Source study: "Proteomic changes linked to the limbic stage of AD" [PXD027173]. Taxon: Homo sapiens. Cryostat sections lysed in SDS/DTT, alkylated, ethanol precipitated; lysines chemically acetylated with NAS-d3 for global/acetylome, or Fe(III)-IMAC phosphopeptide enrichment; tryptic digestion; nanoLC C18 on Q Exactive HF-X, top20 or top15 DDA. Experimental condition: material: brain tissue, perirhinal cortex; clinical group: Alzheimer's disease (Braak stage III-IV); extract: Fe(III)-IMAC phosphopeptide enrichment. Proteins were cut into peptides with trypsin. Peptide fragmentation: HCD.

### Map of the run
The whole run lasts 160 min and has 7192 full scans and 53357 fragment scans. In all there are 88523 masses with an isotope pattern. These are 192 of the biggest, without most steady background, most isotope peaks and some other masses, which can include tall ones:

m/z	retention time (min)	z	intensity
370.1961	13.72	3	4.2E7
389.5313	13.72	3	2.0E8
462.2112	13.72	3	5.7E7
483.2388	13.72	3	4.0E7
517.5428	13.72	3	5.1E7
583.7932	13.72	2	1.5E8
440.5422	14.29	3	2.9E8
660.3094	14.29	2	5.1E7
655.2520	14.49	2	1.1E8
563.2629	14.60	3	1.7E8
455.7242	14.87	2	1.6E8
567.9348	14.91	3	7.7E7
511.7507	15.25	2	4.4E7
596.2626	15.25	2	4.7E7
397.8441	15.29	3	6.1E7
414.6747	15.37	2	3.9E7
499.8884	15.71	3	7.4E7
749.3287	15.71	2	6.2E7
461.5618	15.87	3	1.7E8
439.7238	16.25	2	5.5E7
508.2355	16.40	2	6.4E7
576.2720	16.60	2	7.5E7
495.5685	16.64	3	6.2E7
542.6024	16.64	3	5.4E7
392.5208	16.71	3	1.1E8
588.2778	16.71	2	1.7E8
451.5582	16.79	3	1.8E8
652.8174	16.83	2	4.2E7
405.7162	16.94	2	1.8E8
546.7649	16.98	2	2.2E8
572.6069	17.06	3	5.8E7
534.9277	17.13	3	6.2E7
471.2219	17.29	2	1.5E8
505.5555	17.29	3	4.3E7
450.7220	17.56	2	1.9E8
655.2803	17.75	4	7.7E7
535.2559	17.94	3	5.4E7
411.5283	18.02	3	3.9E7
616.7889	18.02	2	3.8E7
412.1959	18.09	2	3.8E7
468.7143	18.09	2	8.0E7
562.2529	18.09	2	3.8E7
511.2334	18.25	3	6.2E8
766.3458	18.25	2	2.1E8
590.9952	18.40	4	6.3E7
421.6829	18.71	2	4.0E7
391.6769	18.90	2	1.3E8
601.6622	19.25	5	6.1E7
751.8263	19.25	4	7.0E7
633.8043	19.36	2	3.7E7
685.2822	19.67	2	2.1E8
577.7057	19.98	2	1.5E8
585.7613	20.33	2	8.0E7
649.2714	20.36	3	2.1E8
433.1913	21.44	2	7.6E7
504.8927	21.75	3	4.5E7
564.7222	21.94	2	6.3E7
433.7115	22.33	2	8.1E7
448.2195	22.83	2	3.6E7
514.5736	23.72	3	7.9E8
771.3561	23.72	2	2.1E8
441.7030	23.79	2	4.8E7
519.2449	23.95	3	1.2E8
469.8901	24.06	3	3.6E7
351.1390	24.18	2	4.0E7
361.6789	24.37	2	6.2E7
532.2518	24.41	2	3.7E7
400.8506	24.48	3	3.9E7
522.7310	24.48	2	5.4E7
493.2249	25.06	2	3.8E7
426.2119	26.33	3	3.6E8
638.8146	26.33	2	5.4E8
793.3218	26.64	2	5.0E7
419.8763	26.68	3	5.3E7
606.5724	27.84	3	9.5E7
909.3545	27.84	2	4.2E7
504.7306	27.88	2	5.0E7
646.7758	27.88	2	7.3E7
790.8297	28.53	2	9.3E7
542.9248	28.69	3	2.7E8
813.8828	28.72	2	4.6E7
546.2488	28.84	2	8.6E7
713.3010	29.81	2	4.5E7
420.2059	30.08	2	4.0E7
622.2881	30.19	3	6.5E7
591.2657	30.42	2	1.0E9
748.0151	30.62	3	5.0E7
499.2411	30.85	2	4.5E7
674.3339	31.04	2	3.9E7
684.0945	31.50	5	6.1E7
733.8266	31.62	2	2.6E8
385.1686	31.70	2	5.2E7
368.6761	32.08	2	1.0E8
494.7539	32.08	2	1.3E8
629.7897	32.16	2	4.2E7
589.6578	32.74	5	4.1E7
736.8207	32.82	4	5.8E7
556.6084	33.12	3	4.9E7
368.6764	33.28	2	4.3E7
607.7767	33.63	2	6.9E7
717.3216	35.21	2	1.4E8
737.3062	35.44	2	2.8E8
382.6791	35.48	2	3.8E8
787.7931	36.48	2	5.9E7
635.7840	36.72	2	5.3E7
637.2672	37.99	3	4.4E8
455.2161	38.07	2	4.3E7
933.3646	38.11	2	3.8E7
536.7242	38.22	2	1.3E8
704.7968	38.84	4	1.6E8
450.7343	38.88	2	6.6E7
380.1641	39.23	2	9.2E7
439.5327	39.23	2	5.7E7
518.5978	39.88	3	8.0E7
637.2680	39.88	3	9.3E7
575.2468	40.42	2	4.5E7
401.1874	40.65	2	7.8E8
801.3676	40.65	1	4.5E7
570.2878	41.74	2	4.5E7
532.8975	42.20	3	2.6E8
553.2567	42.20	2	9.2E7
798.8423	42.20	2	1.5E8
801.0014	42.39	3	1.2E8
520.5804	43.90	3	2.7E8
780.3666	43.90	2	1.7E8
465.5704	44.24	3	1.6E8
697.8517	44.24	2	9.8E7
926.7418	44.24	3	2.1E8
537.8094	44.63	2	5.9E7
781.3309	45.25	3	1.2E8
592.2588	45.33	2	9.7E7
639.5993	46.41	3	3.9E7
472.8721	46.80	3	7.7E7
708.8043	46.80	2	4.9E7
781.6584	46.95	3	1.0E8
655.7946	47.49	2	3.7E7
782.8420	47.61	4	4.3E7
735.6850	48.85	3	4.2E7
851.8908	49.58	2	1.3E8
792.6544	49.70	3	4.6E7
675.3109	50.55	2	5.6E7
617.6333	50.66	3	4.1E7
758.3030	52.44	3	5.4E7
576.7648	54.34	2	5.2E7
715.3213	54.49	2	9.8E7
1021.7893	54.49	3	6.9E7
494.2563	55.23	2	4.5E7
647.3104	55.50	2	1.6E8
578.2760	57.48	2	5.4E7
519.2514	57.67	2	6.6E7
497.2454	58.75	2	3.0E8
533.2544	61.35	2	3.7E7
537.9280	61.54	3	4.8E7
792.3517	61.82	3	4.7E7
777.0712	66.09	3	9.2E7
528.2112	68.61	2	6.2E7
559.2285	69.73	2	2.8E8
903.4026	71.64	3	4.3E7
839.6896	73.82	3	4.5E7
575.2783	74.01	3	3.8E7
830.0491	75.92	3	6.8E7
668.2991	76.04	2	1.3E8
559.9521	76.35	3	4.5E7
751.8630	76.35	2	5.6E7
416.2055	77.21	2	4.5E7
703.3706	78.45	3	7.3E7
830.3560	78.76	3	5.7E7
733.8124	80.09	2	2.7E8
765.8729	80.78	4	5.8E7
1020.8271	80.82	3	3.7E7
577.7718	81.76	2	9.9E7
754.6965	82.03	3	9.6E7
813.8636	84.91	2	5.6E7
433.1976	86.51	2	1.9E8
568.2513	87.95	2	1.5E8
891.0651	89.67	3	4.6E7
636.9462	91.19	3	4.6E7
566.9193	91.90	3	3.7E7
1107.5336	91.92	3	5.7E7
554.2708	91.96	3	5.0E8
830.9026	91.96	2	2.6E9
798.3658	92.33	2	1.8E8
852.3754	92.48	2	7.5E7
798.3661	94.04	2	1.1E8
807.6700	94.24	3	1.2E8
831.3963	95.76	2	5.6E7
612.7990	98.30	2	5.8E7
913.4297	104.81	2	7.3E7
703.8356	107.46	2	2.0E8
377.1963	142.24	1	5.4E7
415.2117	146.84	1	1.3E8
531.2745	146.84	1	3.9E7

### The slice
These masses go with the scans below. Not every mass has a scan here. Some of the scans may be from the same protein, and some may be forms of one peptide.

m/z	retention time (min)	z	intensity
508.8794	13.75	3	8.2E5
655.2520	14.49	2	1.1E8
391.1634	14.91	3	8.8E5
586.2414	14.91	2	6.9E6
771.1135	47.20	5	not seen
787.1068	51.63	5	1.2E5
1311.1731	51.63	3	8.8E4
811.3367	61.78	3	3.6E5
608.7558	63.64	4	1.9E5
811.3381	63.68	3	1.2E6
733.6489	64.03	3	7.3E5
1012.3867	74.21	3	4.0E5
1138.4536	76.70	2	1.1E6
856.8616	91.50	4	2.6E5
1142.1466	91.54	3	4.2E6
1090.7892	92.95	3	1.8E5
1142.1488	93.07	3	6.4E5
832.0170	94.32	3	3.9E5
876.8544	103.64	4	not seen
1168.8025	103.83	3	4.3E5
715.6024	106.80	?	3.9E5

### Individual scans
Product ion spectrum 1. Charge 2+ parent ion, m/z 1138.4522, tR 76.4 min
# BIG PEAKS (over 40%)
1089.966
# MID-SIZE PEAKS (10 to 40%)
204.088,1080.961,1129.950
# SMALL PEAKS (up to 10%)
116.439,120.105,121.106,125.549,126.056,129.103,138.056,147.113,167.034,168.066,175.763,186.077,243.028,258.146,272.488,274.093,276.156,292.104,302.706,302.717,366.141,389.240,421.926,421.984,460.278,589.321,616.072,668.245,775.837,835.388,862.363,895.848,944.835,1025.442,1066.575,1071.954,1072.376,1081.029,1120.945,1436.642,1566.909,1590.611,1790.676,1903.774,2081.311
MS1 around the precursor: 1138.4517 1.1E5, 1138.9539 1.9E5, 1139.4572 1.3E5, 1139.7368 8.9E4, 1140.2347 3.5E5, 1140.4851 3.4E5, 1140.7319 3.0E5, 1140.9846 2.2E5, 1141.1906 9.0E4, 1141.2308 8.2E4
Likeliest peptide: ES(ph)VASGDDRAEEDMDEAIEK
P(correct): 55%
Close rivals: ESVAS(ph)GDDRAEEDMDEAIEK - 35%
Annotated peaks for the leading candidate:
- precursor-NH3(2+), 1129.950
- y2, 276.156
- y2-H2O, 258.146
- y7, 835.388
- y5, 589.321
- y4, 460.278
- y3, 389.240
- y1, 147.113
- y13(2+), 775.837
- y1-H2O, 129.103

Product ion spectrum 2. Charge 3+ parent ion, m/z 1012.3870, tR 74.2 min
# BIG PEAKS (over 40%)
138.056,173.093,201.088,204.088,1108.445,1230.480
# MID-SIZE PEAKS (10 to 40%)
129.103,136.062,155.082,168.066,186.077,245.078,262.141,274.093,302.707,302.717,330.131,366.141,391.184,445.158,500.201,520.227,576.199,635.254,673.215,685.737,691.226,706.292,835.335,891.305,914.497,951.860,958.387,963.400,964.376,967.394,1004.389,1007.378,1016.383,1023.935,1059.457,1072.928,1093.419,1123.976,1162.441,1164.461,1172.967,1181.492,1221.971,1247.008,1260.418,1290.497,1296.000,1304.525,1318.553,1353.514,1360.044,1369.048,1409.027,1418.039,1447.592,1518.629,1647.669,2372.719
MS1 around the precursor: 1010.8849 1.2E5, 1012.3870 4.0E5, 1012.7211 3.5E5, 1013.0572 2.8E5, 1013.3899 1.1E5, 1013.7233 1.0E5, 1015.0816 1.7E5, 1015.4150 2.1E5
Likeliest peptide: AEEDMDEAIEKGEAEQS(ph)EEEADEEDK
P(correct): 99%
Close rivals: nothing close
Annotated peaks:
- b2, 201.088
- a2, 173.093
- y21(2+), 1230.480
- y19(2+), 1108.445
- y18(2+), 1072.928
- y23-H3PO4(2+), 1304.525
- y7, 835.335
- y21-H3PO4(2+), 1181.492
- y24-H3PO4(2+), 1369.048
- y24-H2O(2+), 1409.027
- y24(2+), 1418.039
- y4, 520.227
- y19-H3PO4(2+), 1059.457
- y23(2+), 1353.514
- b4, 445.158
- y20-H3PO4(2+), 1123.976
- y6, 706.292
- y5, 635.254
- y17-H3PO4(2+), 967.394
- b8, 891.305
- y20(2+), 1172.967
- y22(2+), 1296.000
- y8, 964.376
- b6, 691.226
- y16(2+), 951.860
- y10-H3PO4, 1162.441
- y22-H3PO4(2+), 1247.008
- y2, 262.141
- b3, 330.131
- b9, 1004.389
- y10, 1260.418
- b13, 1447.592
- y17(2+), 1016.383
- y17-H2O(2+), 1007.378
- y18-H3PO4(2+), 1023.935
- y20-NH3(2+), 1164.461
- b5, 576.199
- b14, 1518.629
- y21-NH3(2+), 1221.971
- ED internal, 245.078
- y9, 1093.419
- b15, 1647.669
- b12, 1318.553
- y11-H2O(2+), 685.737
- y3, 391.184
- y1-H2O, 129.103
- b6-H2O, 673.215
- y11-H3PO4, 1290.497

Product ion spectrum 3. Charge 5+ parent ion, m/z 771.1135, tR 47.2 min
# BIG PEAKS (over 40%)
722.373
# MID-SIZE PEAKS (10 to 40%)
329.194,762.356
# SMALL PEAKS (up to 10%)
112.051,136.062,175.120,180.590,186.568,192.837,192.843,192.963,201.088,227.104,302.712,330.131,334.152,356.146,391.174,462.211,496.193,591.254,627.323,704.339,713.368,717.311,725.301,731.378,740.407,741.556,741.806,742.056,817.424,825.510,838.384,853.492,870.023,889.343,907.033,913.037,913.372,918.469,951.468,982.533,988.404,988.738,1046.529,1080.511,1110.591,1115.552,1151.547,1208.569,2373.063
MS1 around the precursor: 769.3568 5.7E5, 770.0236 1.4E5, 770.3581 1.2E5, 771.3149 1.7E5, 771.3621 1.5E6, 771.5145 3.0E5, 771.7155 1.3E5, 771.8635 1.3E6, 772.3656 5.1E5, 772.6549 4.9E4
Likeliest peptide: AETEEAEEPEEDGEEHVC(cam)VSASKHS(ph)PTEDEESAK
P(correct): 25%
Close rivals: AETEEAEEPEEDGEEHVC(cam)VSASKHSPTEDEES(ph)AK - 10%; AETEEAEEPEEDGEEHVC(cam)VSAS(ph)KHSPTEDEESAK - 10%; AETEEAEEPEEDGEEHVC(cam)VS(ph)ASKHSPTEDEESAK - 5%; anything else - 50%
Annotated peaks for the leading candidate:
- y26(3+) M+1, 988.738
- y24(3+) M+1, 913.372
- y23(3+), 870.023
- b2, 201.088
- y26(3+), 988.404
- y24(3+), 913.037
- b8, 889.343

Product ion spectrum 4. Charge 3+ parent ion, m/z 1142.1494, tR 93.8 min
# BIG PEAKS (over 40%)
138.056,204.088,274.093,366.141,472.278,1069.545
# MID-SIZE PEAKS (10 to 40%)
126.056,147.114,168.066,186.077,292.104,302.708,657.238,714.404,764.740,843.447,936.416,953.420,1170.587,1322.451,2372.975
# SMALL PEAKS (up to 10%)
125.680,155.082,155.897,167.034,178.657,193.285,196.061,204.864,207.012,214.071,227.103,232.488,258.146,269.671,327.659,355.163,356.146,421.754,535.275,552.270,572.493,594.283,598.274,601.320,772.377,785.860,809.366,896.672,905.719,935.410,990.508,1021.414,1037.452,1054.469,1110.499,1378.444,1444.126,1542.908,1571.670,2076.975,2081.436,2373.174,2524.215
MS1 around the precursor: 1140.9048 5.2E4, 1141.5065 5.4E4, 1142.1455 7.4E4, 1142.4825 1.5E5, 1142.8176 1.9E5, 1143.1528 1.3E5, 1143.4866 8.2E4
Likeliest peptide: GPAESPDEGITTT(ph)EGEGEC(cam)EQTPEELEPVEK
P(correct): 40%
Close rivals: GPAESPDEGITT(ph)TEGEGEC(cam)EQTPEELEPVEK - 30%; GPAESPDEGITTTEGEGEC(cam)EQT(ph)PEELEPVEK - 10%; GPAES(ph)PDEGITTTEGEGEC(cam)EQTPEELEPVEK - 5%; anything else - 15%
Annotated peaks for the leading candidate:
- y4, 472.278
- y9, 1069.545
- y10, 1170.587
- y1, 147.114
- y6, 714.404
- b10, 953.420
- y7, 843.447
- b11, 1054.469
- b10-H2O, 935.410
- b4, 355.163
- PEELE internal, 598.274
- y13-NH3(2+), 785.860
- b2, 155.082
- y2-H2O, 258.146
- y5, 601.320
- PEE internal, 356.146
- y9(2+), 535.275

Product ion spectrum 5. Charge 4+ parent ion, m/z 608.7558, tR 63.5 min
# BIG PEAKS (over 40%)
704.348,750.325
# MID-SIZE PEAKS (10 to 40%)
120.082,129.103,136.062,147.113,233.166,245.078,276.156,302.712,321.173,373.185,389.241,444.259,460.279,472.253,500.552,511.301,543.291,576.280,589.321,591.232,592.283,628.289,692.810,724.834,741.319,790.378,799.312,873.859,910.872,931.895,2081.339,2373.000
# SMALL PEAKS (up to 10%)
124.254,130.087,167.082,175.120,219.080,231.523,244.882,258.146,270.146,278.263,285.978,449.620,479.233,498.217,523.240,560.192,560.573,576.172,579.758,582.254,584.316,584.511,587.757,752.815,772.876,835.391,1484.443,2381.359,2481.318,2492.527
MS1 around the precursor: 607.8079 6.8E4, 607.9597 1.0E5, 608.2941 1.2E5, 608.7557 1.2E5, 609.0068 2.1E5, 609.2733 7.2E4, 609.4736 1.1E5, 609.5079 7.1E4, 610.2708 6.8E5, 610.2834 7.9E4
Likeliest peptide: RESVAS(ph)GDDRAEEDMDEAIEK
P(correct): 99%
Close rivals: nothing close
Annotated peaks:
- b14-H3PO4(2+), 750.325
- y6, 704.348
- b13-H3PO4(2+), 692.810
- y1-H2O, 129.103
- b14(2+), 799.312
- b4, 472.253
- b12-H3PO4(2+), 628.289
- y2, 276.156
- y5, 589.321
- y4, 460.279
- b5, 543.291
- y1, 147.113
- ED internal, 245.078
- b3, 373.185
- y3, 389.241
- a4, 444.259
- y17-H3PO4(2+), 931.895
- y2-H2O, 258.146
- y7, 835.391
- y1-NH3, 130.087

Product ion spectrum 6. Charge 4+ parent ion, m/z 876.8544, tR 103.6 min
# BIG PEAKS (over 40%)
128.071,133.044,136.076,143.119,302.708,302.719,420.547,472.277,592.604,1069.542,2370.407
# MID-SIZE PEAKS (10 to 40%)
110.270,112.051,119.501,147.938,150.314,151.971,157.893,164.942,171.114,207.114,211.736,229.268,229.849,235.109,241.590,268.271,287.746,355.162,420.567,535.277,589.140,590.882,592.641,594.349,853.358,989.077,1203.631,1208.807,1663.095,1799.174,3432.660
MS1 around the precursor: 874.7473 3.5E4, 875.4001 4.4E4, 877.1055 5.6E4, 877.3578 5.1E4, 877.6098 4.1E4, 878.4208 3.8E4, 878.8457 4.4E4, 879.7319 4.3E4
Likeliest peptide: GPAES(ph)PDEGITTTEGEGEC(cam)EQT(ph)PEELEPVEK
P(correct): 20%
Close rivals: GPAES(ph)PDEGIT(ph)TTEGEGEC(cam)EQTPEELEPVEK - 10%; GPAES(ph)PDEGITT(ph)TEGEGEC(cam)EQTPEELEPVEK - 5%; GPAES(ph)PDEGITTT(ph)EGEGEC(cam)EQTPEELEPVEK - 5%; anything else - 60%
Annotated peaks for the leading candidate:
- y4, 472.277
- y9, 1069.542
- immonium C(cam), 133.044
- b4, 355.162
- y9(2+), 535.277

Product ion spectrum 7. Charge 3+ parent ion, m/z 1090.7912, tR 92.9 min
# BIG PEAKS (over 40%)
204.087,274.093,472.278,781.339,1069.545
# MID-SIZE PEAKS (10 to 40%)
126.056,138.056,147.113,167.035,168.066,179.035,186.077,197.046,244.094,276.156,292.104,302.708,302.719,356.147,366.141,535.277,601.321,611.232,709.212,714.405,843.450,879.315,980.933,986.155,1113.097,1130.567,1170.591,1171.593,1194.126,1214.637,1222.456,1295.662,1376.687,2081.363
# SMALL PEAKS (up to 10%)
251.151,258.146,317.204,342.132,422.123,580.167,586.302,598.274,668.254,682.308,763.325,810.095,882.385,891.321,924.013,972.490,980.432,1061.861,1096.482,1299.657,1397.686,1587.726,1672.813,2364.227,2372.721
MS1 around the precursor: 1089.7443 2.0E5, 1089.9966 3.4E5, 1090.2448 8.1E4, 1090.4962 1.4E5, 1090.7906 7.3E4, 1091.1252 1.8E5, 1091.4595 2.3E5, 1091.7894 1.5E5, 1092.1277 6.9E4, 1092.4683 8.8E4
Likeliest peptide: AES(ph)PDEGITTTEGEGEC(cam)EQTPEELEPVEK
P(correct): 99%
Close rivals: nothing close
Annotated peaks:
- y9, 1069.545
- y4, 472.278
- b8-H3PO4, 781.339
- y9(2+), 535.277
- y10 M+1, 1171.593
- y10, 1170.591
- y5, 601.321
- y1, 147.113
- b8, 879.315
- y2, 276.156
- PEE internal, 356.147
- b6-H3PO4, 611.232
- GEG internal, 244.094
- y6, 714.405
- b6, 709.212
- y7, 843.450
- y17(2+) M+1, 980.933
- b7-H3PO4, 668.254
- b9-H3PO4, 882.385
- PEELE internal, 598.274
- y13, 1587.726
- b5, 580.167
- PDE internal, 342.132
- y17(2+), 980.432
- y2-H2O, 258.146
- y8, 972.490

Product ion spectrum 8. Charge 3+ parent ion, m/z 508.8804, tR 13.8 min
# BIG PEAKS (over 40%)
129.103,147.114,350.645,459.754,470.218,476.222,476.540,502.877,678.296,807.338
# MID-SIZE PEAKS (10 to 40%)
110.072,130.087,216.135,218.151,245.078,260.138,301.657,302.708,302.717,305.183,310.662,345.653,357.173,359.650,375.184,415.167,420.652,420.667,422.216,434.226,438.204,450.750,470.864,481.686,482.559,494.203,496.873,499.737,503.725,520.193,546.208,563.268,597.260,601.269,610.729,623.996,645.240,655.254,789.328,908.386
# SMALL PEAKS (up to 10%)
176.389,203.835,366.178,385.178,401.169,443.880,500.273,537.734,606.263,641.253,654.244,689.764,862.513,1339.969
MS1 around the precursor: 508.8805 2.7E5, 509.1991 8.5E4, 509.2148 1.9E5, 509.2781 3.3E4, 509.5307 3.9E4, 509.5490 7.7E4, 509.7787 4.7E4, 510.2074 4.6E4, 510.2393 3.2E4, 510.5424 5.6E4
Likeliest peptide: SKHS(ph)PTEDEESAK
P(correct): 99%
Close rivals: nothing close
Annotated peaks:
- y1-H2O, 129.103
- precursor-H2O(3+), 502.877
- precursor-H3PO4(3+), 476.222
- y6, 678.296
- y1, 147.114
- y7, 807.338
- b6-H2O(2+), 350.645
- y1-NH3, 130.087
- b4-H3PO4, 422.216
- b8(2+), 481.686
- b11-H2O(2+), 645.240
- y7-H2O, 789.328
- y4, 434.226
- b2, 216.135
- b7-H2O(2+), 415.167
- y3, 305.183
- b6(2+), 359.650
- b6-H3PO4(2+), 310.662
- y5, 563.268
- y2, 218.151
- immonium H, 110.072
- y8, 908.386
- b10(2+), 610.729
- y11(2+), 655.254
- b9(2+), 546.208
- b5-H3PO4(2+), 260.138
- ED internal, 245.078
- b4, 520.193
- b7-H3PO4(2+), 375.184
- y11-H3PO4(2+), 606.263
- y10-H3PO4(2+), 537.734
- b12(2+), 689.764
- b11(2+), 654.244

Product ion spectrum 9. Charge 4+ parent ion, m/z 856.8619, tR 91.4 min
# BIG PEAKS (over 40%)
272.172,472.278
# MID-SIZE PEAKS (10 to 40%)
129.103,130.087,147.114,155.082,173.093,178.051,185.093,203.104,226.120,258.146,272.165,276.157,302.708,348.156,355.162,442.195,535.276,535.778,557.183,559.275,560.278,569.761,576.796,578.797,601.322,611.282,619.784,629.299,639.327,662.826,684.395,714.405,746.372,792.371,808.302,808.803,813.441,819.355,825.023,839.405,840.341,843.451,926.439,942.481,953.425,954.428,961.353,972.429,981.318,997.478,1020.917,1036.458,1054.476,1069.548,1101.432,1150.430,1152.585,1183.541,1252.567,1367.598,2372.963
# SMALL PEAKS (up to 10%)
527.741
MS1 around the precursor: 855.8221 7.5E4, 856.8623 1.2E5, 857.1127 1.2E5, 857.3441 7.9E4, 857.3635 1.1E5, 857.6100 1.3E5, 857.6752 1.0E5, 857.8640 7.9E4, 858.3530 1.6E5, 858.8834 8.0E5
Against scan 7, the neutral mass is about 154.07 Da heavier. Shared peaks include scan 7's y1, y2, y4, y5, y6, y7, y9 and y9(2+).
Likeliest peptide: GPAESPDEGITTTEGEGEC(cam)EQT(ph)PEELEPVEK
P(correct): 98%
Close rivals: nothing close
Annotated peaks:
- y4, 472.278
- y9(2+) M+1, 535.778
- y9, 1069.548
- b4, 355.162
- y1-H2O, 129.103
- y9(2+), 535.276
- b10 M+1, 954.428
- y1, 147.114
- b10, 953.425
- b2, 155.082
- y5, 601.322
- b3, 226.120
- y2, 276.157
- y7, 843.451
- b9, 840.341
- b11-H2O, 1036.458
- b11, 1054.476
- b5, 442.195
- y10-H3PO4(2+), 576.796
- y6, 714.405
- y10-H3PO4, 1152.585
- y1-NH3, 130.087
- y2-H2O, 258.146
- b14-H2O, 1367.598

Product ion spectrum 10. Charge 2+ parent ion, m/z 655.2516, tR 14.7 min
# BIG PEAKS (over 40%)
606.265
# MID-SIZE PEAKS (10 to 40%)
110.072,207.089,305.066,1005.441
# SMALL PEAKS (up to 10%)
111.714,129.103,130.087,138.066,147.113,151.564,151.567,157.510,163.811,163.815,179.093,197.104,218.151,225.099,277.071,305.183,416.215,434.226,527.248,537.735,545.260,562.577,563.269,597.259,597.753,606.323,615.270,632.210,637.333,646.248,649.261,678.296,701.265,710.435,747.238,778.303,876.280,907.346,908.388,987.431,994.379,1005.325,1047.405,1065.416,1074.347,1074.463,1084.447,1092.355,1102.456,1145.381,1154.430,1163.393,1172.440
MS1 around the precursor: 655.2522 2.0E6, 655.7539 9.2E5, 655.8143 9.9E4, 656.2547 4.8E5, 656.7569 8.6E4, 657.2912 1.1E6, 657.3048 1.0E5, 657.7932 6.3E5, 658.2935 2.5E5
Relative to scan 8, this peptide measures about 215.13 Da lighter. Recurring here: scan 8's y1, y2, y3, y4, y5, y6 and y8. Moved by the same mass: that scan's b4 to 305.066 (b2 here).
Likeliest peptide: HS(ph)PTEDEESAK
P(correct): 99%
Close rivals: nothing close
Annotated peaks:
- precursor-H3PO4(2+), 606.265
- y9, 1005.441
- b2, 305.066
- immonium H, 110.072
- b2-H3PO4, 207.089
- precursor-H2O(2+), 646.248
- y1, 147.113
- y10-H3PO4, 1074.463
- y10-H3PO4(2+), 537.735
- y3, 305.183
- y5, 563.269
- y10, 1172.440
- y9-H2O, 987.431
- y1-H2O, 129.103
- b7, 876.280
- y2, 218.151
- b6, 747.238
- y1-NH3, 130.087
- y4, 434.226
- b10-H3PO4, 1065.416
- y6, 678.296
- b9-H2O, 1074.347
- b8, 1005.325
- b8-H3PO4, 907.346
- b10-H2O, 1145.381
- y8, 908.388
- b5, 632.210
- y10-H2O, 1154.430
- b6-H3PO4, 649.261
- a2, 277.071
- b9-H3PO4, 994.379
- b10, 1163.393
- y4-H2O, 416.215
- PTEDEE internal, 701.265
- b7-H3PO4, 778.303
- b9, 1092.355
- y5-H2O, 545.260

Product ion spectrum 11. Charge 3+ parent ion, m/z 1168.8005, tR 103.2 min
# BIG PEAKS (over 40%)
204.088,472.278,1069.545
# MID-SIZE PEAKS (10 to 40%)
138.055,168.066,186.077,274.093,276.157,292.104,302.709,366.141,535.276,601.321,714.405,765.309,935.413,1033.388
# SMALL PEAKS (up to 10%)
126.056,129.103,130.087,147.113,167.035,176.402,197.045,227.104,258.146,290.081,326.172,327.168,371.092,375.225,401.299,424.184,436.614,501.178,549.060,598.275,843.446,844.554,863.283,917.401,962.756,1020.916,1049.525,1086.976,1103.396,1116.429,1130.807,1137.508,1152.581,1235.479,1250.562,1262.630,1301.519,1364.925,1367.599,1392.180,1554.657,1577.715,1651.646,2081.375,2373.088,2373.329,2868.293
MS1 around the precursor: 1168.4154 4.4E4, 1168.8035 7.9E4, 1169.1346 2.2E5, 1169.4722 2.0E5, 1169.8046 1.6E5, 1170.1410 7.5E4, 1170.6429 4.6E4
Compared with scan 9, the neutral mass is about 79.96 Da heavier. The peaks in common include that scan's y1, y2, y4, y5, y6, y7, y9 and y9(2+). Shifted by that mass: scan 9's b10 to 1033.388.
Likeliest peptide: GPAES(ph)PDEGITTTEGEGEC(cam)EQT(ph)PEELEPVEK
P(correct): 98%
Close rivals: nothing close
Annotated peaks:
- y4, 472.278
- y9, 1069.545
- y9(2+), 535.276
- y2, 276.157
- y6, 714.405
- b10-H3PO4, 935.413
- b10, 1033.388
- b8-H3PO4, 765.309
- y5, 601.321
- y2-H2O, 258.146
- y1, 147.113
- PEELE internal, 598.275
- y10-H3PO4, 1152.581
- PE internal, 227.104
- y7, 843.446
- y1-H2O, 129.103
- EC(cam) internal, 290.081
- b8, 863.283
- b14-H3PO4, 1367.599
- b11-H2O, 1116.429
- b12, 1235.479
- b16, 1651.646
- b5-H3PO4, 424.184
- y1-NH3, 130.087
- y3, 375.225
- EPV internal, 326.172
- y10, 1250.562
- b12-H3PO4, 1137.508

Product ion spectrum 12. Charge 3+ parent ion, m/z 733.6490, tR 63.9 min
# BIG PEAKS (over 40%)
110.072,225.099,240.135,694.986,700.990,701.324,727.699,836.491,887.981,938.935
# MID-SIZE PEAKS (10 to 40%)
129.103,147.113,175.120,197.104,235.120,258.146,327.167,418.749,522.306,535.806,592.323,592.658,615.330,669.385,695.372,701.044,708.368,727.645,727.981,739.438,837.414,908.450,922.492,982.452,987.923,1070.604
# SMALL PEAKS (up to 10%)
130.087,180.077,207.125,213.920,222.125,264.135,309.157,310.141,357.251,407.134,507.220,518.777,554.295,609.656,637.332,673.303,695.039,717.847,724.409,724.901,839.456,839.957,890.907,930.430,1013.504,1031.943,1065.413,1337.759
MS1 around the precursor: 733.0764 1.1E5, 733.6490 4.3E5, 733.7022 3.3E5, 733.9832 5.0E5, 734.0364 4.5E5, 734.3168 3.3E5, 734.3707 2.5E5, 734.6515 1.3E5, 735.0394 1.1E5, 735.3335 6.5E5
Likeliest peptide: HSPTEDEES(ph)AKAEADAYIR
P(correct): 95%
Close rivals: HSPT(ph)EDEESAKAEADAYIR - 5%
Annotated peaks for the leading candidate:
- b2, 225.099
- precursor-H3PO4(3+) M+1, 701.324
- y17-H3PO4(2+), 938.935
- precursor-H3PO4(3+), 700.990
- immonium H, 110.072
- y8, 908.450
- precursor-H2O(3+) M+1, 727.981
- y17(2+), 987.923
- y4, 522.306
- y18-H3PO4(2+), 982.452
- precursor-H2O(3+), 727.645
- y7, 837.414
- a2, 197.104
- y1, 175.120
- y6, 708.368
- y9(2+), 518.777
- b10-H3PO4, 1065.413
- y10(2+), 554.295
- y5, 637.332
- y13-H3PO4(2+), 717.847

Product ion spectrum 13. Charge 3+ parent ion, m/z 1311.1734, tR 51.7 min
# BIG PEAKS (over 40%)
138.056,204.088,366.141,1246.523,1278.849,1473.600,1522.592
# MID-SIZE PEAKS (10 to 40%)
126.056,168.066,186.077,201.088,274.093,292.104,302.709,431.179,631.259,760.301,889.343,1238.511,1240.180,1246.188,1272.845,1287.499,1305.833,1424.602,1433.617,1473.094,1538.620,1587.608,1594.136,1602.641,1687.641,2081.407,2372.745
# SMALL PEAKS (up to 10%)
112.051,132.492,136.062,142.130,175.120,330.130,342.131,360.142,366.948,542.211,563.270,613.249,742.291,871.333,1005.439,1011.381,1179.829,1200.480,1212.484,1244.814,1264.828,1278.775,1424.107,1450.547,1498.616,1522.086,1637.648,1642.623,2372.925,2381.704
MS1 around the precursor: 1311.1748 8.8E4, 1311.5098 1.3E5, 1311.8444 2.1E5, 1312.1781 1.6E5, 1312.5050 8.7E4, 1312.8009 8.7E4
Likeliest peptide: AETEEAEEPEEDGEEHVC(cam)VSAS(ph)KHS(ph)PTEDEESAK
P(correct): 45%
Close rivals: AETEEAEEPEEDGEEHVC(cam)VS(ph)ASKHS(ph)PTEDEESAK - 40%; anything else - 15%
Annotated peaks for the leading candidate:
- y26-H3PO4(2+) M+1, 1473.600
- b8, 889.343
- y33(3+), 1287.499
- y26-H3PO4(2+), 1473.094
- b7, 760.301
- b2, 201.088
- b6, 631.259
- b4, 431.179
- b8-H2O, 871.333
- y5, 563.270
- b5-H2O, 542.211
- y9, 1005.439
- y17(2+), 1011.381
- b6-H2O, 613.249
- y29-H3PO4(2+), 1637.648
- b7-H2O, 742.291
- y28-NH3(2+), 1642.623
- y26(2+), 1522.086

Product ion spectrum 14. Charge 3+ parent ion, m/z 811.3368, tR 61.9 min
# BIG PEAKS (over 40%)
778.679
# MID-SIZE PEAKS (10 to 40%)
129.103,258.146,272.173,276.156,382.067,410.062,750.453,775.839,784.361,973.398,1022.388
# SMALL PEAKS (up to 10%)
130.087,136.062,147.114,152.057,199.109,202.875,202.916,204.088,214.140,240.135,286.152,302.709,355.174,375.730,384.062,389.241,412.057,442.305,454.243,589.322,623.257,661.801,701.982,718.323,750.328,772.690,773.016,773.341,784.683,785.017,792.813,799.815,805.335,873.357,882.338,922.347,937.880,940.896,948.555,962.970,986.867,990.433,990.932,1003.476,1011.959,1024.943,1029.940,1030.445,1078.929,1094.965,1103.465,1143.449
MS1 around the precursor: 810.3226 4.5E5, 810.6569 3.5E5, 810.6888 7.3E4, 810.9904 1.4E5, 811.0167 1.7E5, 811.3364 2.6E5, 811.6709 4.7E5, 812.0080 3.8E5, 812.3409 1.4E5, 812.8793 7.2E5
Same neutral mass as scan 5, at another charge, but 2 min earlier. A modification may sit on another residue here, which would move the fragments between the two sites. Shared peaks include that scan's y1, y2, y3 and y5.
Likeliest peptide: RES(ph)VASGDDRAEEDMDEAIEK
P(correct): 99%
Close rivals: nothing close
Annotated peaks:
- precursor-H3PO4(3+), 778.679
- y13(2+), 775.839
- y2, 276.156
- b18(2+), 1022.388
- y2-H2O, 258.146
- y1-H2O, 129.103
- b18-H3PO4(2+), 973.398
- b8-H3PO4, 784.361
- b8, 882.338
- y1, 147.114
- y5, 589.322
- b19-H3PO4(2+) M+1, 1030.445
- b16(2+), 922.347
- y18(2+) M+1, 990.932
- b3-H3PO4, 355.174
- precursor-H2O(3+), 805.335
- y1-NH3, 130.087
- b20(2+), 1143.449
- b16-H3PO4(2+), 873.357
- b19-H3PO4(2+), 1029.940
- b17(2+), 986.867
- b17-H3PO4(2+), 937.880
- y3, 389.241
- b4-H3PO4, 454.243
- b19(2+), 1078.929
- y19-H3PO4(2+), 1024.943
- b2, 286.152
- b5, 623.257
- y17(2+), 940.896
- b14-H3PO4(2+), 750.328
- y12(2+), 718.323
- y18(2+), 990.433

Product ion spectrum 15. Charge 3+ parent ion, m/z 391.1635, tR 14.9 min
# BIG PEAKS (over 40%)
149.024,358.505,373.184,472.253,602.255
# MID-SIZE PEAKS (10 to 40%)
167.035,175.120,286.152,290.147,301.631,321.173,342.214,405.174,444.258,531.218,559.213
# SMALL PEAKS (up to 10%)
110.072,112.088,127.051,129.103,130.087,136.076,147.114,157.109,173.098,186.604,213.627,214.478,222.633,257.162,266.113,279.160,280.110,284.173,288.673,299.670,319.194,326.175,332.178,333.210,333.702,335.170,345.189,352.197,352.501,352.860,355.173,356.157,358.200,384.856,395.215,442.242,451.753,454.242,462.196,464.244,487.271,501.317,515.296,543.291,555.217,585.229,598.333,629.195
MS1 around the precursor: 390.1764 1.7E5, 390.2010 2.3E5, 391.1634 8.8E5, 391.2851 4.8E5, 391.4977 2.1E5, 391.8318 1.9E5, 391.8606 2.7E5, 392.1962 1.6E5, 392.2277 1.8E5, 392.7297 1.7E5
Compared with scan 5, the neutral mass is about 1260.53 Da lighter. Recurring here: that scan's b3, b4 and b5.
Likeliest peptide: RESVAS(ph)GDDR
P(correct): 99%
Close rivals: nothing close
Annotated peaks:
- b3, 373.184
- y6-H3PO4, 602.255
- b4, 472.253
- precursor-H3PO4(3+), 358.505
- y2, 290.147
- a4, 444.258
- y6-H3PO4(2+), 301.631
- y1, 175.120
- y3, 405.174
- y5-H3PO4, 531.218
- b2, 286.152
- b3-H2O, 355.173
- a3, 345.189
- y4, 462.196
- y5-H3PO4(2+), 266.113
- b5, 543.291
- a5, 515.296
- b7-H3PO4(2+), 335.170
- b4-H2O, 454.242
- y5, 629.195
- y1-H2O, 157.109
- immonium R-NH3, 112.088
- b3-NH3, 356.157

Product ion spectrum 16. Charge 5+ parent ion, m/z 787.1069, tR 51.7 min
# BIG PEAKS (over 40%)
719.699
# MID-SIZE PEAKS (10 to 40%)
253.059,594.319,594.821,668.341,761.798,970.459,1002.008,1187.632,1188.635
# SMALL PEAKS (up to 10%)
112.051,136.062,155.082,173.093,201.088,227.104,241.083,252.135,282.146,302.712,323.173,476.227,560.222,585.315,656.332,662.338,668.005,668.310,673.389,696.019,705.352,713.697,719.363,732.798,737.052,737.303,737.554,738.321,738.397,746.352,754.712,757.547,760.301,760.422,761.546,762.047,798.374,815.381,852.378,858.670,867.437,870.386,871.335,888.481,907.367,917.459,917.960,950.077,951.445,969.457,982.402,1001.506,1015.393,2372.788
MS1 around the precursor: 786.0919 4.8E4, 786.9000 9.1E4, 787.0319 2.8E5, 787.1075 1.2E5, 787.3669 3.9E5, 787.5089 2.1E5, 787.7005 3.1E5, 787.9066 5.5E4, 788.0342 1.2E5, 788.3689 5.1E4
Likeliest peptide: AETEEAEEPEEDGEEHVC(cam)VSASKHS(ph)PTEDEES(ph)AK
P(correct): 30%
Close rivals: AETEEAEEPEEDGEEHVC(cam)VSAS(ph)KHSPTEDEES(ph)AK - 5%; AETEEAEEPEEDGEEHVC(cam)VS(ph)ASKHSPTEDEES(ph)AK - 5%; anything else - 60%
Annotated peaks for the leading candidate:
- b2, 201.088
- a2, 173.093
- b8-H2O, 871.335
- b5, 560.222
- b7, 760.301

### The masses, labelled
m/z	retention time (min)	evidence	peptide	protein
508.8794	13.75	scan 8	SKHS(ph)PTEDEESAK	MAP1B
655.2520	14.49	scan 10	HS(ph)PTEDEESAK	MAP1B
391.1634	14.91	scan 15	RESVAS(ph)GDDR	MAP1B
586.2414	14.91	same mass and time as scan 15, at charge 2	RESVAS(ph)GDDR	MAP1B
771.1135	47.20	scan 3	AETEEAEEPEEDGEEHVC(cam)VSASKHS(ph)PTEDEESAK (only a guess)	MAP1B, if the peptide is right
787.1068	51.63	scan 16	AETEEAEEPEEDGEEHVC(cam)VSASKHS(ph)PTEDEES(ph)AK (only a guess)	MAP1B, if the peptide is right
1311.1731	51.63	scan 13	AETEEAEEPEEDGEEHVC(cam)VSAS(ph)KHS(ph)PTEDEESAK (only a guess)	MAP1B, if the peptide is right
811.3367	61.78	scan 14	RES(ph)VASGDDRAEEDMDEAIEK	MAP1B
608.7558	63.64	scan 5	RESVAS(ph)GDDRAEEDMDEAIEK	MAP1B
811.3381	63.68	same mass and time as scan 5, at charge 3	RESVAS(ph)GDDRAEEDMDEAIEK	MAP1B
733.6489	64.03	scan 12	HSPTEDEES(ph)AKAEADAYIR (site uncertain)	MAP1B
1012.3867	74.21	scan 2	AEEDMDEAIEKGEAEQS(ph)EEEADEEDK	MAP1B
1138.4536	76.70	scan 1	ES(ph)VASGDDRAEEDMDEAIEK (site uncertain)	MAP1B
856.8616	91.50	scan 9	GPAESPDEGITTTEGEGEC(cam)EQT(ph)PEELEPVEK	MAP1B
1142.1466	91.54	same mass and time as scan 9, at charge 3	GPAESPDEGITTTEGEGEC(cam)EQT(ph)PEELEPVEK	MAP1B
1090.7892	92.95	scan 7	AES(ph)PDEGITTTEGEGEC(cam)EQTPEELEPVEK	MAP1B
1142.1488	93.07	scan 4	GPAESPDEGITTT(ph)EGEGEC(cam)EQTPEELEPVEK (site uncertain)	MAP1B
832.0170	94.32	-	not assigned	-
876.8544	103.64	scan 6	GPAES(ph)PDEGITTTEGEGEC(cam)EQT(ph)PEELEPVEK (only a guess)	MAP1B, if the peptide is right
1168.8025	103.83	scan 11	GPAES(ph)PDEGITTTEGEGEC(cam)EQT(ph)PEELEPVEK	MAP1B
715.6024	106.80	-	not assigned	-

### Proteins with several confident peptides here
- Scans 1, 2, 4, 5, 7, 8, 9, 10, 11, 12, 14 and 15: 9 peptides of Microtubule-associated protein 1B (MAP1B, P46821). These scans cover residues 887-917, 967-987 and 990-1025 of its 2468 residues. Scans 3, 6, 13 and 16 may belong here too.